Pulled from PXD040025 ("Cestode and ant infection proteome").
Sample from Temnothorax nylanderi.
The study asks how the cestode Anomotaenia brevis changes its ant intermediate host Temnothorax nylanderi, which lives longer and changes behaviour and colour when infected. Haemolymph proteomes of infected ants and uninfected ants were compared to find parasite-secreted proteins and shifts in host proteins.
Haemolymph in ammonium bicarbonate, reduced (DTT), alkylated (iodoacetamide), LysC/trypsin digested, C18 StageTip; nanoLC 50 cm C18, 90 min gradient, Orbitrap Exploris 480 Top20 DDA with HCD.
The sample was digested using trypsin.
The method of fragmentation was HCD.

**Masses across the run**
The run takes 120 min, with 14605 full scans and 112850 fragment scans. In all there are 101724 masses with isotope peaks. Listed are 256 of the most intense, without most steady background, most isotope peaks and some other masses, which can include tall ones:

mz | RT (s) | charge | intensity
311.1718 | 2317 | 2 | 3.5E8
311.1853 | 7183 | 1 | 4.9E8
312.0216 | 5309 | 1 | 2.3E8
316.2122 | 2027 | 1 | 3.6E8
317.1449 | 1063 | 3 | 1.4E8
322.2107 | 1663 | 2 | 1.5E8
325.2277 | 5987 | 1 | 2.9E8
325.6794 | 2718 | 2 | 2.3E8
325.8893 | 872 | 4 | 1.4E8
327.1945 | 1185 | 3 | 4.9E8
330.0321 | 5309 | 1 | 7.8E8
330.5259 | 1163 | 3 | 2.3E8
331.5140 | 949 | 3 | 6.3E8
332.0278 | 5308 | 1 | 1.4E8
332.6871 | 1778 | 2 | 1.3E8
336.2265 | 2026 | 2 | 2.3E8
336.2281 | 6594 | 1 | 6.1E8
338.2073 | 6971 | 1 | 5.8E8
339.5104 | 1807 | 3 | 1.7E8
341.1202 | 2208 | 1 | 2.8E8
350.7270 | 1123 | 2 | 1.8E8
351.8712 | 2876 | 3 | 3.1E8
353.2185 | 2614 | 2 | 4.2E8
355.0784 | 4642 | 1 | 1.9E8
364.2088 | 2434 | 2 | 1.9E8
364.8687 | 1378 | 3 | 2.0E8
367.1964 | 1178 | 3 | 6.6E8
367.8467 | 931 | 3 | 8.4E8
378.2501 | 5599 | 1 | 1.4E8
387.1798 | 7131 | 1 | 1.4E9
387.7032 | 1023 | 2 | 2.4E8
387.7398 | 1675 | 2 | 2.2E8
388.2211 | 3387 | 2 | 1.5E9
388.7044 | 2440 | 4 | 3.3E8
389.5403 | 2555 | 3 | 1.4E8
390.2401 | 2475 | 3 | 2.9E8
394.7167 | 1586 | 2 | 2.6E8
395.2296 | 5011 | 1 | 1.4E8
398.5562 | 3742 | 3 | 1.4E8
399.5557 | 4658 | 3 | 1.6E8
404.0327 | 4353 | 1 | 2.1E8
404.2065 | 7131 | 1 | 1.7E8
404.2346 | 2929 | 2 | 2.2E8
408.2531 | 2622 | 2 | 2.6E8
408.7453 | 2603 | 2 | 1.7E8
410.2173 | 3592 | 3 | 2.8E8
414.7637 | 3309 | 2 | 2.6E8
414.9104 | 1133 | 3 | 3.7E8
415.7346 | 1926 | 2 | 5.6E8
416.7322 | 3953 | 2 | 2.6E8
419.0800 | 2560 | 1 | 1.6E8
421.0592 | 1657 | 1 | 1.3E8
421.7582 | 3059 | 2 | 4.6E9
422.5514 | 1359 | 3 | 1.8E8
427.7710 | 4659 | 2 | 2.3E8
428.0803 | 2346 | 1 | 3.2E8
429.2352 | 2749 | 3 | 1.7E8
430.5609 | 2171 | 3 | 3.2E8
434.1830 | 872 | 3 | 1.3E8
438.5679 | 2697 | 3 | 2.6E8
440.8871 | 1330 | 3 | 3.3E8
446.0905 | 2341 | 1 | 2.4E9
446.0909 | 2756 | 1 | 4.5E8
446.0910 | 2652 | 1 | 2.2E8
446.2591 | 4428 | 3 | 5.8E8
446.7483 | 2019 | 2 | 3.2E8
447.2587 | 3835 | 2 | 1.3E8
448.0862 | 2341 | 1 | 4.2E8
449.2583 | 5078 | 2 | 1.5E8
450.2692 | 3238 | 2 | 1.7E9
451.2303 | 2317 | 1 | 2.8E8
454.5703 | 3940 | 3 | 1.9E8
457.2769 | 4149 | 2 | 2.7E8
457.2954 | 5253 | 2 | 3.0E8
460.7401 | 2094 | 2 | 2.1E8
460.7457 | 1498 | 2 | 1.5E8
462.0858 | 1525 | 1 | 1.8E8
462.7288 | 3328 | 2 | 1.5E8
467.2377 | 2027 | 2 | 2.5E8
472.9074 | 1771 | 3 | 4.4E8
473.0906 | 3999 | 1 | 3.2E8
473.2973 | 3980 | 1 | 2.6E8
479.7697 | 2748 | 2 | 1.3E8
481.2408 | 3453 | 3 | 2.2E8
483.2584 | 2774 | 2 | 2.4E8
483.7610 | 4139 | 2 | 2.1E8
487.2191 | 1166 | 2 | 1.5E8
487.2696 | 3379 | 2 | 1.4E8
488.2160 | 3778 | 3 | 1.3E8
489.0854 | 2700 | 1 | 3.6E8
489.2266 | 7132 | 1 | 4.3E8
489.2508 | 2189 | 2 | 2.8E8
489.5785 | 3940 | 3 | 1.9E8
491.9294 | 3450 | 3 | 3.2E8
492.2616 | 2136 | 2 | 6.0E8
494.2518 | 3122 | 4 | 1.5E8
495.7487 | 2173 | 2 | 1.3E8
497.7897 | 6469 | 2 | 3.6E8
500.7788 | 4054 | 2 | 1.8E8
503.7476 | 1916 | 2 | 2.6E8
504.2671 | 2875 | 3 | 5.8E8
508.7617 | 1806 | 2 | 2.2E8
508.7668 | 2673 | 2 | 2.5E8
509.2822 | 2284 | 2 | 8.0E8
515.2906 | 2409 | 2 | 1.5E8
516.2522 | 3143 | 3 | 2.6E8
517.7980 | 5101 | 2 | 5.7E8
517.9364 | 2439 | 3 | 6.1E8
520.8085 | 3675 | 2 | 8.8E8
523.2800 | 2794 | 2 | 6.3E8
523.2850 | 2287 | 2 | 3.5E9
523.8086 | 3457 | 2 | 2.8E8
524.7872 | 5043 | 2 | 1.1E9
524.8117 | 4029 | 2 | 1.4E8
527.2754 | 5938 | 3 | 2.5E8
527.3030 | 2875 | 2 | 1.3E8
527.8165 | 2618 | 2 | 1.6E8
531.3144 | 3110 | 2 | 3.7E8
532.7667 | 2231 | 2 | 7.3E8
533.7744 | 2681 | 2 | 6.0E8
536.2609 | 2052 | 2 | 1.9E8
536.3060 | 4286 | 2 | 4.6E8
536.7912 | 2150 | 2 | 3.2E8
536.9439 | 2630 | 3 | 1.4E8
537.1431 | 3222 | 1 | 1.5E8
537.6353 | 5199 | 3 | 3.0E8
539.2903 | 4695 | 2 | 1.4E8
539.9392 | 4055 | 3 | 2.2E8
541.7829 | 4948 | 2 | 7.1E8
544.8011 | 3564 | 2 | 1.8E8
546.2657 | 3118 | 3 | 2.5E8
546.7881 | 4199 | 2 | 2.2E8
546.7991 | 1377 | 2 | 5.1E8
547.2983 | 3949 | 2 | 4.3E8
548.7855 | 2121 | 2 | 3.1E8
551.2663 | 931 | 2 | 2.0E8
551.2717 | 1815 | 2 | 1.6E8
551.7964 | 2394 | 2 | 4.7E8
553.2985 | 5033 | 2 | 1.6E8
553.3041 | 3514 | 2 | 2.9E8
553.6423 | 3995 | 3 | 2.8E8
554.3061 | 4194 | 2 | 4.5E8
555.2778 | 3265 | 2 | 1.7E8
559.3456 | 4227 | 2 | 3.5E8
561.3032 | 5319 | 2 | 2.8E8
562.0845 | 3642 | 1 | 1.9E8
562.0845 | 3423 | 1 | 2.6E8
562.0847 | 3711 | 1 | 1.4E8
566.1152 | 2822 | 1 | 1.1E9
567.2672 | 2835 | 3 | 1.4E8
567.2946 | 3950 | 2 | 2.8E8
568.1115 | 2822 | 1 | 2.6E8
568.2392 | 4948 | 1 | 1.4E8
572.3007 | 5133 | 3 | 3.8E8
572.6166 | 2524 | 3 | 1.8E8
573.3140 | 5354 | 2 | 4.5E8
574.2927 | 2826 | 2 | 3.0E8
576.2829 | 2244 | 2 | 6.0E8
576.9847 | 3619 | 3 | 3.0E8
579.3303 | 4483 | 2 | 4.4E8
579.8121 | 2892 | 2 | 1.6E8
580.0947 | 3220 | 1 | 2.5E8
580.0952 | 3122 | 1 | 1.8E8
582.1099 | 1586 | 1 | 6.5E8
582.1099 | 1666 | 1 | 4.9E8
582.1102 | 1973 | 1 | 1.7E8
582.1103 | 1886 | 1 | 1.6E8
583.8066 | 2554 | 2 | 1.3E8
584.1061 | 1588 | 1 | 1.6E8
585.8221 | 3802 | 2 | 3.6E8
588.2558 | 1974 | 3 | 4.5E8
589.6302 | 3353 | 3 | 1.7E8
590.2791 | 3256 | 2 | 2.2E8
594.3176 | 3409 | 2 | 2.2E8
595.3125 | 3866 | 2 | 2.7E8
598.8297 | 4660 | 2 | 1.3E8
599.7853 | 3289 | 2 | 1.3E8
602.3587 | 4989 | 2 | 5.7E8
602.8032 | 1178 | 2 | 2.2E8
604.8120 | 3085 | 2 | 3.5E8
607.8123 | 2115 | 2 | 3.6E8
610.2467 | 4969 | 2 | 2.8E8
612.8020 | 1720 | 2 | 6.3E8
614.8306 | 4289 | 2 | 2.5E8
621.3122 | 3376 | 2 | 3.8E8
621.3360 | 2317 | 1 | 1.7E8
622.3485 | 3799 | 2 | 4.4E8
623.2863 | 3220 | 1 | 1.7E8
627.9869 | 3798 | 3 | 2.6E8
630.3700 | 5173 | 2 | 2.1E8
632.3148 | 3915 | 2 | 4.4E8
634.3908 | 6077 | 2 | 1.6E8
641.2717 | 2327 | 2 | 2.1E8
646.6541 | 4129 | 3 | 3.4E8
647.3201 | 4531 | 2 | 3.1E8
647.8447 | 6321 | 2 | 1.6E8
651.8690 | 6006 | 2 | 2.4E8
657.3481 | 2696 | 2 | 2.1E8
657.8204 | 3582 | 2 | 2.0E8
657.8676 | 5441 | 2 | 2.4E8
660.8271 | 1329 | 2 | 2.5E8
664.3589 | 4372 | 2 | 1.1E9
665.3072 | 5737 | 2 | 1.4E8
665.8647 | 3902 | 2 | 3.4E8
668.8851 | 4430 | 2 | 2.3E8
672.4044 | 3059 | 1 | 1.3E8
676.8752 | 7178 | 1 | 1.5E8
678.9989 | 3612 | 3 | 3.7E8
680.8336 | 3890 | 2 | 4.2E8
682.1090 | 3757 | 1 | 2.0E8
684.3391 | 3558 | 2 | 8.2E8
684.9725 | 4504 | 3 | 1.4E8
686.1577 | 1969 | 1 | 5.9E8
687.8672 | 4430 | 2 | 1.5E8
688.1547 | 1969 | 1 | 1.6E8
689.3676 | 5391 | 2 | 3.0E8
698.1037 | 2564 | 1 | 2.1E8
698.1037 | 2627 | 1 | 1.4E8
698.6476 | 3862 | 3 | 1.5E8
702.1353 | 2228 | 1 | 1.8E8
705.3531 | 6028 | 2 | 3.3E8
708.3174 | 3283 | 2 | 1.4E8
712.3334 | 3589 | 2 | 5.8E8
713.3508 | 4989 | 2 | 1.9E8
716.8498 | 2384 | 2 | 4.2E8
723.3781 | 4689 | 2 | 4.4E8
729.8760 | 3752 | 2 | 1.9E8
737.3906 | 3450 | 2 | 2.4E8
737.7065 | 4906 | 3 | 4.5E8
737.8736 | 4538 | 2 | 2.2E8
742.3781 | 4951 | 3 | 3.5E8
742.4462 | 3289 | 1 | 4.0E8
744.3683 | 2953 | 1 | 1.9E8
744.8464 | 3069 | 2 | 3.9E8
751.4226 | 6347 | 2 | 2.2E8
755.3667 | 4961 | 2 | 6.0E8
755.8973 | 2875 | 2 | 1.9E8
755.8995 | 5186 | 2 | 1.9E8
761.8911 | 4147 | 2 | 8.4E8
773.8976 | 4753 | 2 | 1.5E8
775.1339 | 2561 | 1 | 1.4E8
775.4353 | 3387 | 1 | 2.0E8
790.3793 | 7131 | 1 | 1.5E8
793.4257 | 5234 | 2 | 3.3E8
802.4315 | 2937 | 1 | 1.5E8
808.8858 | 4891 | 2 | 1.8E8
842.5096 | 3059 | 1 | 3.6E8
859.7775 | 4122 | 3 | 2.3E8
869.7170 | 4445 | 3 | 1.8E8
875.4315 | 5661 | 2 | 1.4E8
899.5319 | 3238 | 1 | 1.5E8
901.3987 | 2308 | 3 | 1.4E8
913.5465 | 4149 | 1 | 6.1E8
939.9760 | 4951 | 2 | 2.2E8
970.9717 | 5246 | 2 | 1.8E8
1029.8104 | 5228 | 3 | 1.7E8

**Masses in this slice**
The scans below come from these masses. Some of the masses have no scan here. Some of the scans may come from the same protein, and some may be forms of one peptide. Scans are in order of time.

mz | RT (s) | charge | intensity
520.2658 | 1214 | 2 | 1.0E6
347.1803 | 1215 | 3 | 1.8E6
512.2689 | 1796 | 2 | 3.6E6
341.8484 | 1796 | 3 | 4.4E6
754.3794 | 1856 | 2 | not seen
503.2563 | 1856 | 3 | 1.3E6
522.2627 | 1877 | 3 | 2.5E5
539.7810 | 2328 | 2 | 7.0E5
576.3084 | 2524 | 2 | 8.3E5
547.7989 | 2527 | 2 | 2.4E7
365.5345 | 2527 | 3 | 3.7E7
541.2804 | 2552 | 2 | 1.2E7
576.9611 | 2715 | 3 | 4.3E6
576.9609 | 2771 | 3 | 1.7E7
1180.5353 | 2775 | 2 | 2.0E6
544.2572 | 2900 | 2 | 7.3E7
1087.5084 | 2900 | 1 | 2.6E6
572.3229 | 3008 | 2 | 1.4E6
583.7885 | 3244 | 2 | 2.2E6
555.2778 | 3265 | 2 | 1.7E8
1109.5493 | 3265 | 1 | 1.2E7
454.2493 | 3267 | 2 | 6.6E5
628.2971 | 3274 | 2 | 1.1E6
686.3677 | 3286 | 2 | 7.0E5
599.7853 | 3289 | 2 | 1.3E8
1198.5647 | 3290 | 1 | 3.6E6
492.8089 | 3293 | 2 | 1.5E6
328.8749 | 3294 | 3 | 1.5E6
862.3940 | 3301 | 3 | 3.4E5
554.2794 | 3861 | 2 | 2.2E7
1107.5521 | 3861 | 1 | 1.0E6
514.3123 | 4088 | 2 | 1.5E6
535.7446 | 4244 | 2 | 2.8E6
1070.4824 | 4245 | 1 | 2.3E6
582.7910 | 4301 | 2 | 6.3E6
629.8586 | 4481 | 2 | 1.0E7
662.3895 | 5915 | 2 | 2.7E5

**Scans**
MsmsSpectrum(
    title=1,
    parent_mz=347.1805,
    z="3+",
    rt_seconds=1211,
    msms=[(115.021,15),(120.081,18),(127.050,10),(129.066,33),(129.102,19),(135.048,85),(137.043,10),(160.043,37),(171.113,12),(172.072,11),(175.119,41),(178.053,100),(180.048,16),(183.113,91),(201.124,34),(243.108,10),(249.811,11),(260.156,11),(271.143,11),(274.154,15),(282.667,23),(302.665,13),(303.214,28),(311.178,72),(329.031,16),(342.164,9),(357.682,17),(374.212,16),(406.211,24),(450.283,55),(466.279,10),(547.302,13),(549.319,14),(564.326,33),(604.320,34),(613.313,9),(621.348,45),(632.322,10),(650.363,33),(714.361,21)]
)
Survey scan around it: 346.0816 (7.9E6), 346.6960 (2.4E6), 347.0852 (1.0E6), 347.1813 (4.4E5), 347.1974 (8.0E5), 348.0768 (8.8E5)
Peptide: EVPTM[Oxidation]YRK
Reliability: fairly high, 90%
Source protein: Serpin B10 (DBV15_04520, A0A4S2KG09, Temnothorax longispinosus)
Peak annotations: [(129.102, "y1-H2O"), (201.124, "a2"), (271.143, "y6+++"), (303.214, "y2"), (357.682, "y5++"), (374.212, "y6-CH4SO++"), (406.211, "y6++"), (466.279, "y3"), (549.319, "y4-CH4SO"), (613.313, "y4"), (650.363, "y5-CH4SO"), (714.361, "y5")]

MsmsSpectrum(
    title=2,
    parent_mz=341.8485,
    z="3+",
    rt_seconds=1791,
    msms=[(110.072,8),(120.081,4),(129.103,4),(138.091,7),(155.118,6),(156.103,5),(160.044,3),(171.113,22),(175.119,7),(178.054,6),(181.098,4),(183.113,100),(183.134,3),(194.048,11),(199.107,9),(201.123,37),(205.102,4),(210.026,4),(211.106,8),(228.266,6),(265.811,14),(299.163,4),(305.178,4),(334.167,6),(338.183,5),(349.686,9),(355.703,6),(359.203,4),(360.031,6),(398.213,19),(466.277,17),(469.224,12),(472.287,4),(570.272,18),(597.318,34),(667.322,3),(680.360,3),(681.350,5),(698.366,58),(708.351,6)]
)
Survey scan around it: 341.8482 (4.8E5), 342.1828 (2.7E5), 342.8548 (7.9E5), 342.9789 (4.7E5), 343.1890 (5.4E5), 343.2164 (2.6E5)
Relative to scan 1, the neutral mass is about 16.00 Da lighter. The peaks in common include that scan's y3. Shifted by that mass, divided by the ion's charge: that scan's y4 to 597.318, y5 to 698.366, y5++ to 349.686, y6++ to 398.213, y6+++ to 265.811.
Peptide: EVPTMYRK
Reliability: high, 99%
Source protein: Serpin B10 (DBV15_04520, A0A4S2KG09, Temnothorax longispinosus)
Peak annotations: [(129.103, "y1-H2O"), (201.123, "a2"), (211.106, "b2-H2O"), (265.811, "y6+++"), (299.163, "y4++"), (349.686, "y5++"), (398.213, "y6++"), (466.277, "y3"), (597.318, "y4"), (680.360, "y5-H2O"), (698.366, "y5")]

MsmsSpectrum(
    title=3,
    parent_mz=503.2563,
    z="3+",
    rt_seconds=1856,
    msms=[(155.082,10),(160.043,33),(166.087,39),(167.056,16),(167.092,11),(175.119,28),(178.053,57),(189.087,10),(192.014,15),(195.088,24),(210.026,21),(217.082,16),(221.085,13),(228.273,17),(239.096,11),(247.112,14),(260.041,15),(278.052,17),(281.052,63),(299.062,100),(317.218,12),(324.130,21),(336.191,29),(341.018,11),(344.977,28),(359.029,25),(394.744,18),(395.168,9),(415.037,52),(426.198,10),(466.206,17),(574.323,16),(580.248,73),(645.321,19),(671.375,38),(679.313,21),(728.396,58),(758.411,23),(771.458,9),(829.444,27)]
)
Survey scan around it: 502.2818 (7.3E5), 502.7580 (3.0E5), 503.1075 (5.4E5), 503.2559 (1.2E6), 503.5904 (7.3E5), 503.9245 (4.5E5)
Peptide: GHEAANVTGPAGEAVK
Reliability: high, 99%
Source protein: Nuclease-sensitive element-binding protein 1 (LOC112451718, A0A6J1PCX0, Temnothorax curvispinosus)
Peak annotations: [(167.092, "a2"), (195.088, "b2"), (317.218, "y3"), (324.130, "b3"), (336.191, "y7++"), (395.168, "b4"), (426.198, "int(PAGEA)"), (466.206, "b5"), (574.323, "y6"), (580.248, "b6"), (671.375, "y7"), (679.313, "b7"), (728.396, "y8"), (829.444, "y9")]

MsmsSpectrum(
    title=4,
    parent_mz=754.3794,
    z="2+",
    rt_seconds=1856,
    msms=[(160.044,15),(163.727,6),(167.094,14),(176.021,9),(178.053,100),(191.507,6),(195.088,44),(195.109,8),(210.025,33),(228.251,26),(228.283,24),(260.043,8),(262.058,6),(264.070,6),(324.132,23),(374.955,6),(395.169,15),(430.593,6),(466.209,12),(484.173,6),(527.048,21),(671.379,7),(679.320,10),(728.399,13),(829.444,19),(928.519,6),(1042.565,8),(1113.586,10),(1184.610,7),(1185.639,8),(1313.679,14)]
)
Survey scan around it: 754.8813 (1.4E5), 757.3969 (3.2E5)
The same neutral mass as scan 3, in a different charge state and at about the same time. The peaks in common include scan 3's b2, b3, b4, b5, b7, y7, y8 and y9.
Peptide: GHEAANVTGPAGEAVK
Reliability: high, 99%
Source protein: Nuclease-sensitive element-binding protein 1 (LOC112451718, A0A6J1PCX0, Temnothorax curvispinosus)
Peak annotations: [(167.094, "a2"), (195.088, "b2"), (324.132, "b3"), (395.169, "b4"), (466.209, "b5"), (671.379, "y7"), (679.320, "b7"), (728.399, "y8"), (829.444, "y9"), (928.519, "y10"), (1042.565, "y11"), (1113.586, "y12"), (1313.679, "y14")]

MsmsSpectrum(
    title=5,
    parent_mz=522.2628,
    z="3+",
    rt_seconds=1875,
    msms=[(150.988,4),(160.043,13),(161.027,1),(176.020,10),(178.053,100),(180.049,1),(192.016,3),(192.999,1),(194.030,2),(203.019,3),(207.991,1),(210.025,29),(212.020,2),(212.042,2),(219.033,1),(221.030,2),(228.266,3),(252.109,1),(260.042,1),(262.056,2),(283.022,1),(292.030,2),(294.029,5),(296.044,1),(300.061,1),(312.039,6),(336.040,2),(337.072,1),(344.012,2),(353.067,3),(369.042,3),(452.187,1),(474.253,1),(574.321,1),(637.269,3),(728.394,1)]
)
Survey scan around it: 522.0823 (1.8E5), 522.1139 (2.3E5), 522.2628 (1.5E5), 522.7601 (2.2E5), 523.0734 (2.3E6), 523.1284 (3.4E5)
Peptide: [Carbamidomethyl]-GHEAANVTGPAGEAVK
Reliability: very low, 25%
Runners-up: GH[Carbamidomethyl]EAANVTGPAGEAVK - very low, 10%; something unlisted - medium, 65%
Too few site-determining ions to place the modification firmly.
Source protein: Nuclease-sensitive element-binding protein 1 (LOC112451718, A0A6J1PCX0, Temnothorax curvispinosus), if the peptide is right
Peak annotations (first sequence): [(252.109, "b2"), (452.187, "b4"), (574.321, "y6"), (637.269, "b6"), (728.394, "y8")]

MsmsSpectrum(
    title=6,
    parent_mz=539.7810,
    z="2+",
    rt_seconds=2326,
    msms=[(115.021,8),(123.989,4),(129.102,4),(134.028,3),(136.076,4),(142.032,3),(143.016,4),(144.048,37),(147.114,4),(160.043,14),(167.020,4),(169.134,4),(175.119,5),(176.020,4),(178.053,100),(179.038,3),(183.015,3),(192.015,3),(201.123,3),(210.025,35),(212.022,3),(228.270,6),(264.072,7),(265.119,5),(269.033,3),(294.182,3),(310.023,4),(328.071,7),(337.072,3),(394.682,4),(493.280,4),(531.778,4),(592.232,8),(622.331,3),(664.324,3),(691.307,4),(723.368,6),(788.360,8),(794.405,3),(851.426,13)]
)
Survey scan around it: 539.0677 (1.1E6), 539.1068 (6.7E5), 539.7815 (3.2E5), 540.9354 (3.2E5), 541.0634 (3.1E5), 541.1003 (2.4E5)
Peptide: GAVGATEAQFK
Reliability: fairly high, 90%
Source protein: Serpin B10 (DBV15_04520, A0A4S2KG09, Temnothorax longispinosus)
Peak annotations: [(129.102, "y1-H2O"), (147.114, "y1"), (294.182, "y2"), (493.280, "y4"), (622.331, "y5"), (723.368, "y6"), (794.405, "y7"), (851.426, "y8")]

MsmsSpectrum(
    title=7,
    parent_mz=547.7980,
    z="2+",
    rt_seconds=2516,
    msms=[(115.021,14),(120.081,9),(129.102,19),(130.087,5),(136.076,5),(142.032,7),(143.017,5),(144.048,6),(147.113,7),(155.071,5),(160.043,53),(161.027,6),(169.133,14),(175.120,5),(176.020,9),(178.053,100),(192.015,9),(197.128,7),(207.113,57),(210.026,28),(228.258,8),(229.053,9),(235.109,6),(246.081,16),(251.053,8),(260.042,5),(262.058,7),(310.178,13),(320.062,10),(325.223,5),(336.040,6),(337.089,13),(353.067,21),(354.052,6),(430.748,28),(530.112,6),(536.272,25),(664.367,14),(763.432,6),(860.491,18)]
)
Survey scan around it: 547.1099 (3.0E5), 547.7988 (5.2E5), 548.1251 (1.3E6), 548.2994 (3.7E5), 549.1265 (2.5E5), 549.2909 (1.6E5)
Peptide: SFPVKPEYK
Reliability: high, 99%
Source protein: a variant or close relative of Serpin B10 (DBV15_04520, A0A4S2KG09, Temnothorax longispinosus)
Peak annotations: [(120.081, "imm. F"), (129.102, "y1-H2O"), (130.087, "y1-NH3"), (136.076, "imm. Y"), (147.113, "y1"), (207.113, "a2"), (235.109, "b2"), (310.178, "y2"), (325.223, "int(PVK)"), (430.748, "y7++"), (536.272, "y4"), (664.367, "y5"), (763.432, "y6"), (860.491, "y7")]

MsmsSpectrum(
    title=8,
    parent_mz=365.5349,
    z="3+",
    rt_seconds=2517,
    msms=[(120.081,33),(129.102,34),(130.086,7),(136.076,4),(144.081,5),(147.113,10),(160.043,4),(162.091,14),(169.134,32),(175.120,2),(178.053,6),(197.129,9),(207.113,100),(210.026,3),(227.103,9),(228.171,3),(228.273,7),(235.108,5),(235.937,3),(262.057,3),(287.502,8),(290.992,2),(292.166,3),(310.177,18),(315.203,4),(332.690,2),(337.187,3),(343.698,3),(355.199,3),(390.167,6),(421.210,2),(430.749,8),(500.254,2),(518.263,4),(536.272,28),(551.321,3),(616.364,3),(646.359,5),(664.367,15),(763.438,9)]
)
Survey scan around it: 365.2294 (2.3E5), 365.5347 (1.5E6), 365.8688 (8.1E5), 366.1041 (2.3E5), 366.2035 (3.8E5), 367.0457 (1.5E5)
Same neutral mass as scan 7, in a different charge state and at about the same time. Recurring here: scan 7's b2, y1, y2, y4, y5, y6 and y7++.
Peptide: SFPVKPEYK
Reliability: high, 99%
Source protein: a variant or close relative of Serpin B10 (DBV15_04520, A0A4S2KG09, Temnothorax longispinosus)
Peak annotations: [(120.081, "imm. F"), (129.102, "y1-H2O"), (130.086, "y1-NH3"), (136.076, "imm. Y"), (147.113, "y1"), (169.134, "int(PV-CO)"), (197.129, "int(PV)"), (207.113, "a2"), (227.103, "int(PE)"), (228.171, "int(VK)"), (235.108, "b2"), (287.502, "y7+++"), (292.166, "y2-H2O"), (310.177, "y2"), (332.690, "y5++"), (337.187, "int(KPE-H2O)"), (355.199, "int(KPE)"), (390.167, "int(PEY)"), (421.210, "y3-H2O"), (430.749, "y7++"), (518.263, "y4-H2O"), (536.272, "y4"), (551.321, "int(PVKPE)"), (646.359, "y5-H2O"), (664.367, "y5"), (763.438, "y6")]

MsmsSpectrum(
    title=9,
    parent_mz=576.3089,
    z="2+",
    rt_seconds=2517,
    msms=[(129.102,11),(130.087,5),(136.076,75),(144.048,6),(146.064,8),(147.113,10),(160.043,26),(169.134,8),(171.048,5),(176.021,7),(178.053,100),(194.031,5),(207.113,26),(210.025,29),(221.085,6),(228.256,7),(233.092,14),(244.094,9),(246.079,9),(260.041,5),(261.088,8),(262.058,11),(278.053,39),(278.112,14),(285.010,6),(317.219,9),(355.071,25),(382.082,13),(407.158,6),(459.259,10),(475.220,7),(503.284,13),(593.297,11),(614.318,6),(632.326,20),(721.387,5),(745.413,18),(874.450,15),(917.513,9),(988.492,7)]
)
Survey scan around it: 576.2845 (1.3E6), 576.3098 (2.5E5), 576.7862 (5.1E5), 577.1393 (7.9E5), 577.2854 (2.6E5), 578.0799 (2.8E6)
Compared with scan 8, the neutral mass is about 57.02 Da heavier. Shared peaks include scan 8's y1. Shifted by that mass, divided by the ion's charge: that scan's y4 to 593.297, y5 to 721.387, y7++ to 459.259.
Peptide: SFPVKPE[Carbamidomethyl]YK
Reliability: medium, 70%
Runners-up: something unlisted - very low, 30%
Source protein: a variant or close relative of Serpin B10 (DBV15_04520, A0A4S2KG09, Temnothorax longispinosus), if the peptide is right
Peak annotations: [(129.102, "y1-H2O"), (130.087, "y1-NH3"), (136.076, "imm. Y"), (147.113, "y1"), (207.113, "a2"), (459.259, "y7++"), (593.297, "y4"), (721.387, "y5"), (917.513, "y7")]

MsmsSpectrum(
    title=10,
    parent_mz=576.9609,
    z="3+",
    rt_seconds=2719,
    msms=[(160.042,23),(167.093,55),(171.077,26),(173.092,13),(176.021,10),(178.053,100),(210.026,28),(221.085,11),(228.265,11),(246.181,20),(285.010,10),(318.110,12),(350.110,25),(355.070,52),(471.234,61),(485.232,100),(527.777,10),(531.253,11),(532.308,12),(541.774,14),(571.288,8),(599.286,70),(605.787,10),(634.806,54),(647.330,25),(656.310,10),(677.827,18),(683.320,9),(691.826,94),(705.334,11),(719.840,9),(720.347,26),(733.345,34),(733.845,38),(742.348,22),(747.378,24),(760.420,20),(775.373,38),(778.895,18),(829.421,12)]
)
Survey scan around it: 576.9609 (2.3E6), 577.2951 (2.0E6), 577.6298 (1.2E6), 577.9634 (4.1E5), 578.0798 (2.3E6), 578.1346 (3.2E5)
Peptide: not identified

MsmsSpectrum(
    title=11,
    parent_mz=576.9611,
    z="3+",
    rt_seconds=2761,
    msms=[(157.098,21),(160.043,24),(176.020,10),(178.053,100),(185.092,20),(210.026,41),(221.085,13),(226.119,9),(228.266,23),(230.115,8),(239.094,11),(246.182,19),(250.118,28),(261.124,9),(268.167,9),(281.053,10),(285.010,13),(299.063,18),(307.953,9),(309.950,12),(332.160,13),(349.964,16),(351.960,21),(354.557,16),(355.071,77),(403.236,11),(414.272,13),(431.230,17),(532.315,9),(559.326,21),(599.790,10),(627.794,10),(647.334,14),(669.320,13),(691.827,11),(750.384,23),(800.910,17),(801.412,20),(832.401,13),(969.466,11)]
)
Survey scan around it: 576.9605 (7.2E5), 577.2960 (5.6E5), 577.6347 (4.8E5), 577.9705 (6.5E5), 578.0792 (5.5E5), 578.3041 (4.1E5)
Peptide: [Carbamyl]-ATTDRPFHIDANTVK
Reliability: very low, 35%
Runners-up: something unlisted - medium, 65%
Source protein: Serpin B10 (DBV15_04520, A0A4S2KG09, Temnothorax longispinosus), if the peptide is right
Peak annotations: [(246.182, "y2"), (532.315, "y5"), (647.334, "y6"), (691.827, "b12++"), (832.401, "b7"), (969.466, "b8")]

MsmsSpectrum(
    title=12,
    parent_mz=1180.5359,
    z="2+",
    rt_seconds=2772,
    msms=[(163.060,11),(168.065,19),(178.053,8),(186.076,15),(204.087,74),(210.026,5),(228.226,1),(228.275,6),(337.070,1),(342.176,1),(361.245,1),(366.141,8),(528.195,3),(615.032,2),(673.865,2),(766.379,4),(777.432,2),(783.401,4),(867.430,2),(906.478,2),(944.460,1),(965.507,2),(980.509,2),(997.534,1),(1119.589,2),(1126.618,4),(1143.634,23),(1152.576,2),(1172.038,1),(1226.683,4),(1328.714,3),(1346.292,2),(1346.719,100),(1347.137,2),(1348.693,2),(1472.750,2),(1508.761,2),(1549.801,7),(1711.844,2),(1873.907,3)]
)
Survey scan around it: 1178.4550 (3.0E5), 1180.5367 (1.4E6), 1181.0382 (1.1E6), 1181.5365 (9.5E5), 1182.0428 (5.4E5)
Peptide: LNNVEN[Glycan:HexNAc2Hex5]VTLK
Reliability: fairly high, 90%
Source protein: Serpin B10 (DBV15_04520, A0A4S2KG09, Temnothorax longispinosus)
Peak annotations: [(168.065, "ox HexNAc-2H2O"), (186.076, "ox HexNAc-H2O"), (204.087, "ox HexNAc"), (342.176, "b3"), (361.245, "y3"), (366.141, "ox HexHexNAc"), (528.195, "ox Hex2HexNAc"), (673.865, "Y1++"), (766.379, "b7-NH3"), (783.401, "b7"), (867.430, "b8-NH3"), (980.509, "b9-NH3"), (997.534, "b9"), (1143.634, "Y0"), (1346.719, "Y1"), (1549.801, "Y2"), (1711.844, "Y3"), (1873.907, "Y4")]

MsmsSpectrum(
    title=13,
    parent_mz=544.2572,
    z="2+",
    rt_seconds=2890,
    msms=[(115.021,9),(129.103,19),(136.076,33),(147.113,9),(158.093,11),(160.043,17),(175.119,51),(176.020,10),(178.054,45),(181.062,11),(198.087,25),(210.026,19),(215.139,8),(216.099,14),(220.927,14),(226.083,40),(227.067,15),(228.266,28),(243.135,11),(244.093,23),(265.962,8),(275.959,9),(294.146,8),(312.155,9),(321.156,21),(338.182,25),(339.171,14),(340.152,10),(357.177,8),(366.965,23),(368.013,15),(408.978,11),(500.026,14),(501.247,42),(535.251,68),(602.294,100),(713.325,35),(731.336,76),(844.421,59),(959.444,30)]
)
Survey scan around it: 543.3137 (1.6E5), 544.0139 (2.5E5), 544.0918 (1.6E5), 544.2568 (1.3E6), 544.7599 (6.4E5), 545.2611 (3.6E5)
Peptide: QDLETYYR
Reliability: high, 99%
Source protein: Serpin B10 (DBV15_04520, A0A4S2KG09, Temnothorax longispinosus)
Peak annotations: [(136.076, "imm. Y"), (158.093, "y1-NH3"), (175.119, "y1"), (215.139, "int(LE-CO)"), (216.099, "a2"), (226.083, "b2-H2O"), (227.067, "b2-NH3"), (243.135, "int(LE)"), (244.093, "b2"), (321.156, "y2-NH3"), (338.182, "y2"), (340.152, "b3-NH3"), (357.177, "b3"), (501.247, "y3"), (535.251, "prec-H2O++"), (602.294, "y4"), (713.325, "y5-H2O"), (731.336, "y5"), (844.421, "y6"), (959.444, "y7")]

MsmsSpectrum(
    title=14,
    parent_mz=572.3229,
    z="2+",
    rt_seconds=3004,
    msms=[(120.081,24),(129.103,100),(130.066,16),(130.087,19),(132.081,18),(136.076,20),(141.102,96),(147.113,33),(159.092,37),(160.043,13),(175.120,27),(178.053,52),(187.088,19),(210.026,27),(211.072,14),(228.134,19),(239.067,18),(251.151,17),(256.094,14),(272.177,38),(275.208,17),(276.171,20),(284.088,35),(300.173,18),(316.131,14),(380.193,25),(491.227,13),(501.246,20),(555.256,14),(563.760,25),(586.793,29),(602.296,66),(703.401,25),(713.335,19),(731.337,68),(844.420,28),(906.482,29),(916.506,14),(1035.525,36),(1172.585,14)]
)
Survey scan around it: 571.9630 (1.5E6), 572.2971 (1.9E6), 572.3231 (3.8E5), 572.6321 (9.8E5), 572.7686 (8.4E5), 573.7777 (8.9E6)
Peptide: LNNVENVTLK
Reliability: fairly high, 90%
Source protein: Serpin B10 (DBV15_04520, A0A4S2KG09, Temnothorax longispinosus)
Peak annotations: [(129.103, "y1-H2O"), (130.087, "y1-NH3"), (147.113, "y1"), (228.134, "b2"), (703.401, "y6"), (916.506, "y8")]

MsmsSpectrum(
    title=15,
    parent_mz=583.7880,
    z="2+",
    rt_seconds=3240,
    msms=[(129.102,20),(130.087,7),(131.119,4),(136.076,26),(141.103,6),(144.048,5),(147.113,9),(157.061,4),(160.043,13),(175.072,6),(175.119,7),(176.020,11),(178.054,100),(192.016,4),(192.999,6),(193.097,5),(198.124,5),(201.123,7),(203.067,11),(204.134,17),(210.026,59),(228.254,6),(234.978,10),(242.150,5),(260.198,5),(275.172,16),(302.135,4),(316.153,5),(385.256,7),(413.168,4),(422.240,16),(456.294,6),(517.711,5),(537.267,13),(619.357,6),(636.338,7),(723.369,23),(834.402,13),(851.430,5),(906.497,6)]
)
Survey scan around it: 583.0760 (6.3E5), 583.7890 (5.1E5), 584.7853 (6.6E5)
Peptide: unassigned

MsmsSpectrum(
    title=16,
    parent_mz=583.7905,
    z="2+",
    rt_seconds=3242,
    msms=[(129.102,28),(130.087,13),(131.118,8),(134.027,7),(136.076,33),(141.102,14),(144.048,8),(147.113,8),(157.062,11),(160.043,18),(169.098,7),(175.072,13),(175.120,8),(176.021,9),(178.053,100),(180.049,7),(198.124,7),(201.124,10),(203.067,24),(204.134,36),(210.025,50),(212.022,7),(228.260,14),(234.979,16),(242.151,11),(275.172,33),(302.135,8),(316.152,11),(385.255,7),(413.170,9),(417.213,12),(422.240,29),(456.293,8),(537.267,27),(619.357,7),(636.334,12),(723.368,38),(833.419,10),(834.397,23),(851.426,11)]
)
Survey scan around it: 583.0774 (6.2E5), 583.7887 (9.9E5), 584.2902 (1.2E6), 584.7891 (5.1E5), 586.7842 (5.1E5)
Peptide: not identified

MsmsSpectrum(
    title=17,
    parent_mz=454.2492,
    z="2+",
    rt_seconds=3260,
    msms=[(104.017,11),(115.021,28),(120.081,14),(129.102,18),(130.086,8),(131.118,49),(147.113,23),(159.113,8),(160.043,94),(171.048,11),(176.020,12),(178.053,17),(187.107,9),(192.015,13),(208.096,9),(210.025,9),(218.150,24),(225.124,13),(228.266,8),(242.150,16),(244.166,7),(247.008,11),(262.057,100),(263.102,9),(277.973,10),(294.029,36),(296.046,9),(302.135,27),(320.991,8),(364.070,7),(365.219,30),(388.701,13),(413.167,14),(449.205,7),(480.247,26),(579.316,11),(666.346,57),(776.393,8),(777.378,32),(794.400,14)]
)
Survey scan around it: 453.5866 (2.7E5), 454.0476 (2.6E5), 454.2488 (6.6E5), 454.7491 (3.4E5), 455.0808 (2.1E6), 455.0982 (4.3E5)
Peptide: IQSVDFAK
Reliability: high, 99%
Source protein: Serpin B10 (DBV15_04520, A0A4S2KG09, Temnothorax longispinosus)
Peak annotations: [(120.081, "imm. F"), (129.102, "y1-H2O"), (130.086, "y1-NH3"), (147.113, "y1"), (218.150, "y2"), (225.124, "b2-NH3"), (242.150, "b2"), (302.135, "int(SVD)"), (365.219, "y3"), (388.701, "y7-H2O++"), (449.205, "int(SVDF)"), (480.247, "y4"), (579.316, "y5"), (666.346, "y6"), (776.393, "y7-H2O"), (777.378, "y7-NH3"), (794.400, "y7")]

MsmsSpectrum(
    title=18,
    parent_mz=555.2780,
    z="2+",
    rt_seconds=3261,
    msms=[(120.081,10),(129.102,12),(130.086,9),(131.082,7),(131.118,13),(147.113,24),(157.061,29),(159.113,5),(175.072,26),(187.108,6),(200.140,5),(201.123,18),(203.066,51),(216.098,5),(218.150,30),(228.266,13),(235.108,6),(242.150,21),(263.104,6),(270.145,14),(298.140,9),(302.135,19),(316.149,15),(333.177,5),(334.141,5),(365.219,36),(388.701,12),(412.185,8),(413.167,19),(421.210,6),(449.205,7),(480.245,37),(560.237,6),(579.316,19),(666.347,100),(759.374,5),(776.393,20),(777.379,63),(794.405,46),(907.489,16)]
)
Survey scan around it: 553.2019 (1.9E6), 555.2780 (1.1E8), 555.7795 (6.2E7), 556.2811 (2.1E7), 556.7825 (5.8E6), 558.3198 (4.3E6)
Relative to scan 17, this peptide measures about 202.06 Da heavier. Shared peaks include that scan's y1, y2, y3, y4, y5, y6 and y7.
Peptide: SDIQSVDFAK
Reliability: high, 99%
Source protein: Serpin B10 (DBV15_04520, A0A4S2KG09, Temnothorax longispinosus)
Peak annotations: [(120.081, "imm. F"), (129.102, "y1-H2O"), (130.086, "y1-NH3"), (147.113, "y1"), (159.113, "int(SV-CO)"), (175.072, "a2"), (187.108, "int(SV)"), (200.140, "y2-H2O"), (201.123, "y2-NH3"), (203.066, "b2"), (216.098, "int(QS)"), (218.150, "y2"), (235.108, "int(DF-CO)"), (242.150, "int(IQ)"), (263.104, "int(DF)"), (298.140, "b3-H2O"), (302.135, "int(SVD)"), (316.149, "b3"), (334.141, "int(DFA)"), (365.219, "y3"), (388.701, "y7-H2O++"), (449.205, "int(SVDF)"), (480.245, "y4"), (579.316, "y5"), (666.347, "y6"), (776.393, "y7-H2O"), (777.379, "y7-NH3"), (794.405, "y7"), (907.489, "y8")]

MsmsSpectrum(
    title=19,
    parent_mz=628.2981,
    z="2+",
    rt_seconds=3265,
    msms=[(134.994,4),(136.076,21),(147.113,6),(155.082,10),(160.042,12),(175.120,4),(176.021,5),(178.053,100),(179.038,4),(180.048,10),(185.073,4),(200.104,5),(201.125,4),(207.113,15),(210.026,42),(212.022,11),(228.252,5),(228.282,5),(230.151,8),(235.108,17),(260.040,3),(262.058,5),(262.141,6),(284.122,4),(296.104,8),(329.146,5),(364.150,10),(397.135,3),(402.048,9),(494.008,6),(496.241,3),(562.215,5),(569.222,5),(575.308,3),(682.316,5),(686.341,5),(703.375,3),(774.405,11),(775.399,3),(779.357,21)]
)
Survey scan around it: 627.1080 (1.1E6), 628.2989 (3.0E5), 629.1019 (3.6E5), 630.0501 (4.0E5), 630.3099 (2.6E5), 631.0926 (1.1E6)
Peptide: YAELPE[Carbamidomethyl]YDAK
Reliability: medium, 70%
Runners-up: something unlisted - very low, 30%
Source protein: Serpin B10 (DBV15_04520, A0A4S2KG09, Temnothorax longispinosus), if the peptide is right
Peak annotations: [(136.076, "imm. Y"), (147.113, "y1"), (201.125, "y2-NH3"), (207.113, "a2"), (235.108, "b2"), (364.150, "b3"), (496.241, "y4"), (562.215, "int(PE[Carbamidomethyl]YD)"), (779.357, "y6")]

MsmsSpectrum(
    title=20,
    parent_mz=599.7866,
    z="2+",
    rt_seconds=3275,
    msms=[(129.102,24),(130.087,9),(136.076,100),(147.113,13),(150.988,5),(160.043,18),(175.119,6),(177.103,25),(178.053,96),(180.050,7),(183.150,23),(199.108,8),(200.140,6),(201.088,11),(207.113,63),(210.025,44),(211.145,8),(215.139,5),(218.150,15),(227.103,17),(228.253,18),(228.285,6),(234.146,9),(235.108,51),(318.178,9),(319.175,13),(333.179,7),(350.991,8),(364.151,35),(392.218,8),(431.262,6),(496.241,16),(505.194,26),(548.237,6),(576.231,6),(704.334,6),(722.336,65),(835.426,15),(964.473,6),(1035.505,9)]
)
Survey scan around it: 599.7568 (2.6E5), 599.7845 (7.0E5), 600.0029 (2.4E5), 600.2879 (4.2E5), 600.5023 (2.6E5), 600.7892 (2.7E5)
Peptide: YAELPEYDAK
Reliability: high, 99%
Source protein: Serpin B10 (DBV15_04520, A0A4S2KG09, Temnothorax longispinosus)
Peak annotations: [(129.102, "y1-H2O"), (130.087, "y1-NH3"), (136.076, "imm. Y"), (147.113, "y1"), (183.150, "int(LP-CO)"), (199.108, "int(PE-CO)"), (200.140, "y2-H2O"), (201.088, "int(AE)"), (207.113, "a2"), (211.145, "int(LP)"), (218.150, "y2"), (227.103, "int(PE)"), (235.108, "b2"), (333.179, "y3"), (364.151, "b3"), (496.241, "y4"), (505.194, "int(PEYD)"), (576.231, "int(PEYDA)"), (704.334, "y6-H2O"), (722.336, "y6"), (835.426, "y7"), (964.473, "y8"), (1035.505, "y9")]

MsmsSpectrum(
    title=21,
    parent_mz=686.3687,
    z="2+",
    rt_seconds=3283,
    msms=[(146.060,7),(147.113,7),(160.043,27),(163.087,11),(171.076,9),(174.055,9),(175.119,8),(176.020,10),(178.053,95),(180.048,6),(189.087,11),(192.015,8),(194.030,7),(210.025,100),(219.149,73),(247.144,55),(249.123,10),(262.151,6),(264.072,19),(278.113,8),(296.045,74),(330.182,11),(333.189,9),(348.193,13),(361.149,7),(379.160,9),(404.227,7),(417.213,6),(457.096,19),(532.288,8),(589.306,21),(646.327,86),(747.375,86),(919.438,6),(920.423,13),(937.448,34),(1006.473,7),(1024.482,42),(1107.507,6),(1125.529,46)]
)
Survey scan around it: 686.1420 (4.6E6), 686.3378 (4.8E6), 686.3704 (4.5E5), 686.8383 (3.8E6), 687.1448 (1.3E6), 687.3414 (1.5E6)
Peptide: EDVFVHQSAIVK
Reliability: low, 60%
Runners-up: something unlisted - low, 40%
Source protein: Nuclease-sensitive element-binding protein 1 (LOC112451718, A0A6J1PCX0, Temnothorax curvispinosus), if the peptide is right
Peak annotations: [(147.113, "y1")]

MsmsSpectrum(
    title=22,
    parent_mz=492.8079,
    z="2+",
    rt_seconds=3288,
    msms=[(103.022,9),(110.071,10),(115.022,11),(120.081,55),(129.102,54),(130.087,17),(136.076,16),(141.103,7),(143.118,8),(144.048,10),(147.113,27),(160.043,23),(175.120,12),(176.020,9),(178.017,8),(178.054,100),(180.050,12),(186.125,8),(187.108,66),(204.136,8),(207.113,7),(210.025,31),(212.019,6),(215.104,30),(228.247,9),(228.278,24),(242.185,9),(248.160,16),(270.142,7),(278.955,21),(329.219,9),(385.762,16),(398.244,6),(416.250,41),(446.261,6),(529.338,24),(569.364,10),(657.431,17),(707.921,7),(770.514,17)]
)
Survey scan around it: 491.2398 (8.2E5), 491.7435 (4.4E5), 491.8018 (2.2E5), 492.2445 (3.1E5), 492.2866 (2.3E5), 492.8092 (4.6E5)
Peptide: DVLKLPATK
Reliability: high, 99%
Source protein: Serpin B10 (DBV15_04520, A0A4S2KG09, Temnothorax longispinosus)
Peak annotations: [(129.102, "y1-H2O"), (130.087, "y1-NH3"), (147.113, "y1"), (187.108, "a2"), (215.104, "b2"), (248.160, "y2"), (329.219, "y6++"), (385.762, "y7++"), (398.244, "y4-H2O"), (416.250, "y4"), (529.338, "y5"), (569.364, "b5"), (657.431, "y6"), (770.514, "y7")]

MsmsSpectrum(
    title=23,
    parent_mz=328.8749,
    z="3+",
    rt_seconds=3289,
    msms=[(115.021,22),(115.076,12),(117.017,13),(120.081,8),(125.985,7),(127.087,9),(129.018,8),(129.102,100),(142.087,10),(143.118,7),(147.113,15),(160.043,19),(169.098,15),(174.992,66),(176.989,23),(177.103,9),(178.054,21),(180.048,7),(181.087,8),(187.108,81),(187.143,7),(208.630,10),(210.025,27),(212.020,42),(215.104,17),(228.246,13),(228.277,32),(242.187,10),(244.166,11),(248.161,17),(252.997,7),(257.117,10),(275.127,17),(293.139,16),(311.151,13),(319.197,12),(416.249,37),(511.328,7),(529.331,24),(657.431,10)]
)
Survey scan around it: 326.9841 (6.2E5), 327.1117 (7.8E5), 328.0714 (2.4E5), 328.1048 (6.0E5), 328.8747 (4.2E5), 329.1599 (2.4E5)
The same neutral mass as scan 22, in a different charge state and at about the same time. Shared peaks include that scan's b2, y1, y2, y4, y5 and y6.
Peptide: DVLKLPATK
Reliability: high, 99%
Source protein: Serpin B10 (DBV15_04520, A0A4S2KG09, Temnothorax longispinosus)
Peak annotations: [(129.102, "y1-H2O"), (147.113, "y1"), (187.108, "a2"), (208.630, "y4++"), (215.104, "b2"), (248.161, "y2"), (319.197, "y3"), (416.249, "y4"), (511.328, "y5-H2O"), (529.331, "y5"), (657.431, "y6")]

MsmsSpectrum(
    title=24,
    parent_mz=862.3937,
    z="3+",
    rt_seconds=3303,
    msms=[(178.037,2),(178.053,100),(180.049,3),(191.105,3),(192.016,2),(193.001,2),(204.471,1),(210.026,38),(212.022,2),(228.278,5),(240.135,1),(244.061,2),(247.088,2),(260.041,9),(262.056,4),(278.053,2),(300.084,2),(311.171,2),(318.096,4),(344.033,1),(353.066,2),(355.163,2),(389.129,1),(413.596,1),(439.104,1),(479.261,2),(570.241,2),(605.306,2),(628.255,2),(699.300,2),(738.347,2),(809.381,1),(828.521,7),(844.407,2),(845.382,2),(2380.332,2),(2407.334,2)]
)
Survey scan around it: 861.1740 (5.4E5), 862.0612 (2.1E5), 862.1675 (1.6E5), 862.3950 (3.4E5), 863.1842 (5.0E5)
Peptide: DSDAPAAAPAPQESQPVQNTTTESTA as its M+1 isotope
Reliability: low, 55%
Runners-up: something unlisted - low, 45%
Source protein: Nuclease-sensitive element-binding protein 1 (LOC112451718, A0A6J1PCX0, Temnothorax curvispinosus), if the peptide is right
Peak annotations: [(191.105, "y2"), (300.084, "b3-H2O"), (318.096, "b3"), (389.129, "b4"), (628.255, "b7"), (699.300, "b8")]

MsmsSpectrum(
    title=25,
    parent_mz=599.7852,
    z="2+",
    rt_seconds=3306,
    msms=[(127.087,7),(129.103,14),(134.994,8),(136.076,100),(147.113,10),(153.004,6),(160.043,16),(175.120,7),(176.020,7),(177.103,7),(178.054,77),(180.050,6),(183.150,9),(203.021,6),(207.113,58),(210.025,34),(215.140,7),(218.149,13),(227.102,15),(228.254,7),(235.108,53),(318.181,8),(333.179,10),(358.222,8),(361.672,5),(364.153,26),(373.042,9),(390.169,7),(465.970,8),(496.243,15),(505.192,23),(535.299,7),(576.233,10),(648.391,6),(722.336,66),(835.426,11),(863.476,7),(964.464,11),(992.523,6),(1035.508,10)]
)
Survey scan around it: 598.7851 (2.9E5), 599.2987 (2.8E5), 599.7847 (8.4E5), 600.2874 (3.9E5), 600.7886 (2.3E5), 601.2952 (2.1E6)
The same precursor as scan 20. Recurring here: scan 20's y1, y2, y3, y4, y6, y7, y8 and y9.
Peptide: YAELPEYDAK
Reliability: high, 99%
Source protein: Serpin B10 (DBV15_04520, A0A4S2KG09, Temnothorax longispinosus)
Peak annotations: [(129.103, "y1-H2O"), (136.076, "imm. Y"), (147.113, "y1"), (207.113, "a2"), (218.149, "y2"), (227.102, "int(PE)"), (235.108, "b2"), (333.179, "y3"), (361.672, "y6++"), (364.153, "b3"), (390.169, "int(PEY)"), (496.243, "y4"), (505.192, "int(PEYD)"), (576.233, "int(PEYDA)"), (722.336, "y6"), (835.426, "y7"), (964.464, "y8"), (1035.508, "y9")]

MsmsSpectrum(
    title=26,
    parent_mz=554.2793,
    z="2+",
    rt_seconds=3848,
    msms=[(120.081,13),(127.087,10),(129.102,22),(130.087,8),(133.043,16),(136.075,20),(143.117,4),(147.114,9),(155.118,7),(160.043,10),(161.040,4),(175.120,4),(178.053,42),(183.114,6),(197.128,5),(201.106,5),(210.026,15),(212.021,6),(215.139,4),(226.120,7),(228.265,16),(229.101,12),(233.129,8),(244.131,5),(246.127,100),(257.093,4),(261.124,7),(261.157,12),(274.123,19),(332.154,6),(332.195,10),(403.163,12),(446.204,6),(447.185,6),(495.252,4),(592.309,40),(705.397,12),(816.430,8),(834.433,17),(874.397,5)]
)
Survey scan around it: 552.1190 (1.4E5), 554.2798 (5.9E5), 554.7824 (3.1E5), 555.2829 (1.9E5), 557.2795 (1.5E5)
Peptide: C[Carbamidomethyl]IELPYANK
Reliability: high, 99%
Source protein: Serpin B10 (DBV15_04520, A0A4S2KG09, Temnothorax longispinosus)
Peak annotations: [(129.102, "y1-H2O"), (130.087, "y1-NH3"), (133.043, "a1"), (136.075, "imm. Y"), (147.114, "y1"), (233.129, "int(PY-CO)"), (244.131, "y2-NH3"), (246.127, "a2"), (261.124, "int(PY)"), (261.157, "y2"), (274.123, "b2"), (332.195, "y3"), (403.163, "b3"), (446.204, "int(PYAN)"), (495.252, "y4"), (592.309, "y5"), (705.397, "y6"), (816.430, "y7-H2O"), (834.433, "y7")]

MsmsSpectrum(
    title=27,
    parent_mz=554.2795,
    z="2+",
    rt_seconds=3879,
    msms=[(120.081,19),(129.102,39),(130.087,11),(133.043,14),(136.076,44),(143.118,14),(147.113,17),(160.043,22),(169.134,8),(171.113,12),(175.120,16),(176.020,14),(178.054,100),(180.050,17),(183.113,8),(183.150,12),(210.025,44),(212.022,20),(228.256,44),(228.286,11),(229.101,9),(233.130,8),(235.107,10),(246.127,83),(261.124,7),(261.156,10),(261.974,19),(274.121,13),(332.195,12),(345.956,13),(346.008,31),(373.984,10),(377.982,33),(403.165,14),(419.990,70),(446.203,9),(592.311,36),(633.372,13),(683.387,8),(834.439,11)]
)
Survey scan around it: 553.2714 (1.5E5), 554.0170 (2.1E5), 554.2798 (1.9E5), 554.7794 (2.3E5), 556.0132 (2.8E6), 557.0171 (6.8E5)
Same precursor as scan 26. The peaks in common include scan 26's b2, b3, y1, y2, y3, y5 and y7.
Peptide: C[Carbamidomethyl]IELPYANK
Reliability: high, 99%
Source protein: Serpin B10 (DBV15_04520, A0A4S2KG09, Temnothorax longispinosus)
Peak annotations: [(129.102, "y1-H2O"), (130.087, "y1-NH3"), (133.043, "a1"), (136.076, "imm. Y"), (147.113, "y1"), (246.127, "a2"), (261.156, "y2"), (274.121, "b2"), (332.195, "y3"), (403.165, "b3"), (446.203, "int(PYAN)"), (592.311, "y5"), (834.439, "y7")]

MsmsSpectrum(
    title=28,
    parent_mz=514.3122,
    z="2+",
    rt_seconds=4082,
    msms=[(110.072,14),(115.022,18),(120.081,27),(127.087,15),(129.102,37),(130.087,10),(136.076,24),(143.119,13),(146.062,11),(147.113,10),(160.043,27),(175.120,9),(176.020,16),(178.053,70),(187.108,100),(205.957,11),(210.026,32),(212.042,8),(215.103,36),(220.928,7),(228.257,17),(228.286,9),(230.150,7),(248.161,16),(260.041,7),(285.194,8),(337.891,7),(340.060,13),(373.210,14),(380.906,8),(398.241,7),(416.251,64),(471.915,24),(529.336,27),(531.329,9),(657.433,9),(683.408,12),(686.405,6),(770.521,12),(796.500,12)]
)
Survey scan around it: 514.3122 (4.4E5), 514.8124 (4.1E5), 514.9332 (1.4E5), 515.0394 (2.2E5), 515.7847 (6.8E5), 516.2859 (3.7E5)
Compared with scan 23, the neutral mass is about 43.01 Da heavier. Recurring here: that scan's b2, y1, y2, y4 and y5.
Peptide: DVLK[Carbamyl]LPATK
Reliability: medium, 70%
Runners-up: [Carbamyl]-DVLKLPATK - very low, 15%; something unlisted - very low, 15%
Too few site-determining ions to place the modification firmly.
Source protein: Serpin B10 (DBV15_04520, A0A4S2KG09, Temnothorax longispinosus)
Peak annotations (first sequence): [(129.102, "y1-H2O"), (130.087, "y1-NH3"), (147.113, "y1"), (187.108, "a2"), (215.103, "b2"), (230.150, "y2-H2O"), (248.161, "y2"), (398.241, "y4-H2O"), (416.251, "y4"), (529.336, "y5"), (683.408, "y6-NH3"), (796.500, "y7-NH3")]

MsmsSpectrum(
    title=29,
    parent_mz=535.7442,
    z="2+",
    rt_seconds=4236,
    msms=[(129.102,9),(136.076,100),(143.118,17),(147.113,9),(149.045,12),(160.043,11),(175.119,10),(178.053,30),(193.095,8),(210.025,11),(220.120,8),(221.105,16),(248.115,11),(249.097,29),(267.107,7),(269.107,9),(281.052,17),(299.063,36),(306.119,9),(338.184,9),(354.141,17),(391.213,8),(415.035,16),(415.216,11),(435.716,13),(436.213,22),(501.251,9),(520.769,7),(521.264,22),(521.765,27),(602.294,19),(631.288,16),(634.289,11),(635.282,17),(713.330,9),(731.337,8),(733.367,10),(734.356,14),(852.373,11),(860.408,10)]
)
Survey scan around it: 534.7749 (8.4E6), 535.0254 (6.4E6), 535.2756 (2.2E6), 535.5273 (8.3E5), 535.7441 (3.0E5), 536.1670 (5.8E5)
Compared with scan 13, the neutral mass is about 17.03 Da lighter. Recurring here: that scan's y1, y2, y3, y4 and y5.
Peptide: [Gln->pyro-Glu]-QDLETYYR
Reliability: high, 99%
Source protein: Serpin B10 (DBV15_04520, A0A4S2KG09, Temnothorax longispinosus)
Peak annotations: [(136.076, "imm. Y"), (175.119, "y1"), (338.184, "y2"), (501.251, "y3"), (602.294, "y4"), (713.330, "y5-H2O"), (731.337, "y5")]

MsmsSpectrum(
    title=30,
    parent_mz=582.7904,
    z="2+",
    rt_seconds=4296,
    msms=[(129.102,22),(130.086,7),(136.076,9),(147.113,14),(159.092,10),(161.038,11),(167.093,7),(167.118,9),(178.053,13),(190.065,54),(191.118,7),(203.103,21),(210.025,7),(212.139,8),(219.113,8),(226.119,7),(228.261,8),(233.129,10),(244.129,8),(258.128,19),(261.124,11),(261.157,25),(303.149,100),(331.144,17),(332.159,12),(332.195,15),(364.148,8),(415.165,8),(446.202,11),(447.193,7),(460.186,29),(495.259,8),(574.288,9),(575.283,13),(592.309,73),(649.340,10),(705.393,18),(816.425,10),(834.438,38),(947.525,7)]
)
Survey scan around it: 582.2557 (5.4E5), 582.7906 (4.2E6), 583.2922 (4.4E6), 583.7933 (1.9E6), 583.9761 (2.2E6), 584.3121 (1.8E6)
Against scan 27, this peptide measures about 57.02 Da heavier. Shared peaks include that scan's y1, y2, y3, y5 and y7. Shifted by that mass: scan 27's b2 to 331.144, b3 to 460.186.
Peptide: [Carbamidomethyl]-C[Carbamidomethyl]IELPYANK
Reliability: medium, 75%
Runners-up: something unlisted - very low, 25%
Source protein: Serpin B10 (DBV15_04520, A0A4S2KG09, Temnothorax longispinosus), if the peptide is right
Peak annotations: [(129.102, "y1-H2O"), (130.086, "y1-NH3"), (136.076, "imm. Y"), (147.113, "y1"), (190.065, "a1"), (233.129, "int(PY-CO)"), (244.129, "y2-NH3"), (261.124, "int(PY)"), (261.157, "y2"), (303.149, "a2"), (331.144, "b2"), (332.159, "int(PYA)"), (332.195, "y3"), (446.202, "int(PYAN)"), (460.186, "b3"), (495.259, "y4"), (575.283, "y5-NH3"), (592.309, "y5"), (705.393, "y6"), (816.425, "y7-H2O"), (834.438, "y7"), (947.525, "y8")]

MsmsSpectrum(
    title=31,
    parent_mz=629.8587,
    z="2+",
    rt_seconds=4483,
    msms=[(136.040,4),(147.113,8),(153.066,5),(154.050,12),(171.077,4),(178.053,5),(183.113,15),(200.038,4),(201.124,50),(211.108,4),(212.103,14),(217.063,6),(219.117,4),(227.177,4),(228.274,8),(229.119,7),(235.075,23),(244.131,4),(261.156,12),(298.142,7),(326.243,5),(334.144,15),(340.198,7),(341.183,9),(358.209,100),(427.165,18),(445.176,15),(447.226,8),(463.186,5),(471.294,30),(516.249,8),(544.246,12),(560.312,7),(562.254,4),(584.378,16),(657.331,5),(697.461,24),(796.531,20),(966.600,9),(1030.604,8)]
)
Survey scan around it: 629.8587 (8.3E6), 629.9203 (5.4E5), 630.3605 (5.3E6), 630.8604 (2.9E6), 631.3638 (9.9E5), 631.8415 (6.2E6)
Peptide: EVSM[Oxidation]VIILPNK
Reliability: high, 99%
Source protein: Serpin B10 (DBV15_04520, A0A4S2KG09, Temnothorax longispinosus)
Peak annotations: [(147.113, "y1"), (201.124, "a2"), (211.108, "b2-H2O"), (212.103, "int(PN)"), (217.063, "int(SM[Oxidation]-H2O)"), (227.177, "int(II)"), (229.119, "b2"), (235.075, "int(SM[Oxidation])"), (244.131, "y2-NH3"), (261.156, "y2"), (298.142, "b3-H2O"), (326.243, "int(VII)"), (334.144, "int(VSM[Oxidation])"), (340.198, "y3-H2O"), (341.183, "y3-NH3"), (358.209, "y3"), (445.176, "b4-H2O"), (447.226, "int(SM[Oxidation]VI)"), (463.186, "b4"), (471.294, "y4"), (544.246, "b5-H2O"), (562.254, "b5"), (584.378, "y5"), (657.331, "b6-H2O"), (697.461, "y6"), (796.531, "y7"), (966.600, "y9-CH4SO"), (1030.604, "y9")]

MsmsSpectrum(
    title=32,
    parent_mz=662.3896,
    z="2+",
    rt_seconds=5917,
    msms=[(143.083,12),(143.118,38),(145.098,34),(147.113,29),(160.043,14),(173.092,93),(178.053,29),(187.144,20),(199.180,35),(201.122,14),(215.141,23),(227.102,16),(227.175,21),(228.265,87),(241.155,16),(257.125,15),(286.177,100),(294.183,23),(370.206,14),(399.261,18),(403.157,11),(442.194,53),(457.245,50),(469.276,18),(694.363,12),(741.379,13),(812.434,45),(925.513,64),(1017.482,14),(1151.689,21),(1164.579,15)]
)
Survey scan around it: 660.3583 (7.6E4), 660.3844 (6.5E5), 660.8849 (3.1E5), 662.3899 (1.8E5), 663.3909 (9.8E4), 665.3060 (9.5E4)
Peptide: TALILANAVYFK
Reliability: high, 99%
Source protein: Serpin B10 (DBV15_04520, A0A4S2KG09, Temnothorax longispinosus)
Peak annotations: [(145.098, "a2"), (147.113, "y1"), (173.092, "b2"), (199.180, "int(LI-CO)"), (227.175, "int(LI)"), (257.125, "int(ANA)"), (286.177, "b3"), (294.183, "y2"), (399.261, "b4"), (457.245, "y3"), (812.434, "y7"), (925.513, "y8"), (1151.689, "y10")]

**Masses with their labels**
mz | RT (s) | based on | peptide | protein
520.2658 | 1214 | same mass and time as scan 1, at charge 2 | EVPTM[Oxidation]YRK | Serpin B10 (A0A4S2KG09)
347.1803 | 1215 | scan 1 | EVPTM[Oxidation]YRK | Serpin B10 (A0A4S2KG09)
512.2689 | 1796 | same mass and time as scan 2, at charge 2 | EVPTMYRK | Serpin B10 (A0A4S2KG09)
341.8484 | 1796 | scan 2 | EVPTMYRK | Serpin B10 (A0A4S2KG09)
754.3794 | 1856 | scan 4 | GHEAANVTGPAGEAVK | Nuclease-sensitive element-binding protein 1 (A0A6J1PCX0)
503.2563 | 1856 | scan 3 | GHEAANVTGPAGEAVK | Nuclease-sensitive element-binding protein 1 (A0A6J1PCX0)
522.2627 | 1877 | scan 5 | [Carbamidomethyl]-GHEAANVTGPAGEAVK (only a guess) | Nuclease-sensitive element-binding protein 1 (A0A6J1PCX0), if the peptide is right
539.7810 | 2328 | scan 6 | GAVGATEAQFK | Serpin B10 (A0A4S2KG09)
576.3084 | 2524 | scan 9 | SFPVKPE[Carbamidomethyl]YK (uncertain) | a variant or close relative of Serpin B10 (A0A4S2KG09), if the peptide is right
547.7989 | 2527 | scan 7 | SFPVKPEYK | a variant or close relative of Serpin B10 (A0A4S2KG09)
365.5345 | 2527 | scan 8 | SFPVKPEYK | a variant or close relative of Serpin B10 (A0A4S2KG09)
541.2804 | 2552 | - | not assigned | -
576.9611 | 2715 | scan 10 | not assigned | -
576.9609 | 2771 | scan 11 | [Carbamyl]-ATTDRPFHIDANTVK (only a guess) | Serpin B10 (A0A4S2KG09), if the peptide is right
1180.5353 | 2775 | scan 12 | LNNVEN[Glycan:HexNAc2Hex5]VTLK | Serpin B10 (A0A4S2KG09)
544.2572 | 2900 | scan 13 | QDLETYYR | Serpin B10 (A0A4S2KG09)
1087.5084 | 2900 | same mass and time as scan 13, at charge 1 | QDLETYYR | Serpin B10 (A0A4S2KG09)
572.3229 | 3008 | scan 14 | LNNVENVTLK | Serpin B10 (A0A4S2KG09)
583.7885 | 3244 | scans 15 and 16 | not assigned | -
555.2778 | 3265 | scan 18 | SDIQSVDFAK | Serpin B10 (A0A4S2KG09)
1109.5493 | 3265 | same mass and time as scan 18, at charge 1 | SDIQSVDFAK | Serpin B10 (A0A4S2KG09)
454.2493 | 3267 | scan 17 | IQSVDFAK | Serpin B10 (A0A4S2KG09)
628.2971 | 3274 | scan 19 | YAELPE[Carbamidomethyl]YDAK (uncertain) | Serpin B10 (A0A4S2KG09), if the peptide is right
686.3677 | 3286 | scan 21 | EDVFVHQSAIVK (uncertain) | Nuclease-sensitive element-binding protein 1 (A0A6J1PCX0), if the peptide is right
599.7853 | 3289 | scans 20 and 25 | YAELPEYDAK | Serpin B10 (A0A4S2KG09)
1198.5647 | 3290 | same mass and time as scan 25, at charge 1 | YAELPEYDAK | Serpin B10 (A0A4S2KG09)
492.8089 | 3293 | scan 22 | DVLKLPATK | Serpin B10 (A0A4S2KG09)
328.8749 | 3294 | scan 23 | DVLKLPATK | Serpin B10 (A0A4S2KG09)
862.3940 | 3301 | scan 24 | DSDAPAAAPAPQESQPVQNTTTESTA as its M+1 isotope (uncertain) | Nuclease-sensitive element-binding protein 1 (A0A6J1PCX0), if the peptide is right
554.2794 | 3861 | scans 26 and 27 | C[Carbamidomethyl]IELPYANK | Serpin B10 (A0A4S2KG09)
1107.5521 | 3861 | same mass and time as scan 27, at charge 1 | C[Carbamidomethyl]IELPYANK | Serpin B10 (A0A4S2KG09)
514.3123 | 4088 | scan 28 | DVLK[Carbamyl]LPATK (site uncertain) | Serpin B10 (A0A4S2KG09)
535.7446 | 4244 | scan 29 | [Gln->pyro-Glu]-QDLETYYR | Serpin B10 (A0A4S2KG09)
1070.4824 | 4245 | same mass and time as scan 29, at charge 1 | [Gln->pyro-Glu]-QDLETYYR | Serpin B10 (A0A4S2KG09)
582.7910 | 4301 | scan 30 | [Carbamidomethyl]-C[Carbamidomethyl]IELPYANK (uncertain) | Serpin B10 (A0A4S2KG09), if the peptide is right
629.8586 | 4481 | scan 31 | EVSM[Oxidation]VIILPNK | Serpin B10 (A0A4S2KG09)
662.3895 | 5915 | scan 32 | TALILANAVYFK | Serpin B10 (A0A4S2KG09)

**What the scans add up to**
- Scans 1, 2, 6, 7, 8, 12, 13, 14, 17, 18, 20, 22, 23, 25, 26, 27, 28, 29, 31 and 32: 12 peptides of Serpin B10 (DBV15_04520, A0A4S2KG09, Temnothorax longispinosus) or of its close relatives. Scans 9, 11, 19 and 30 may belong here too.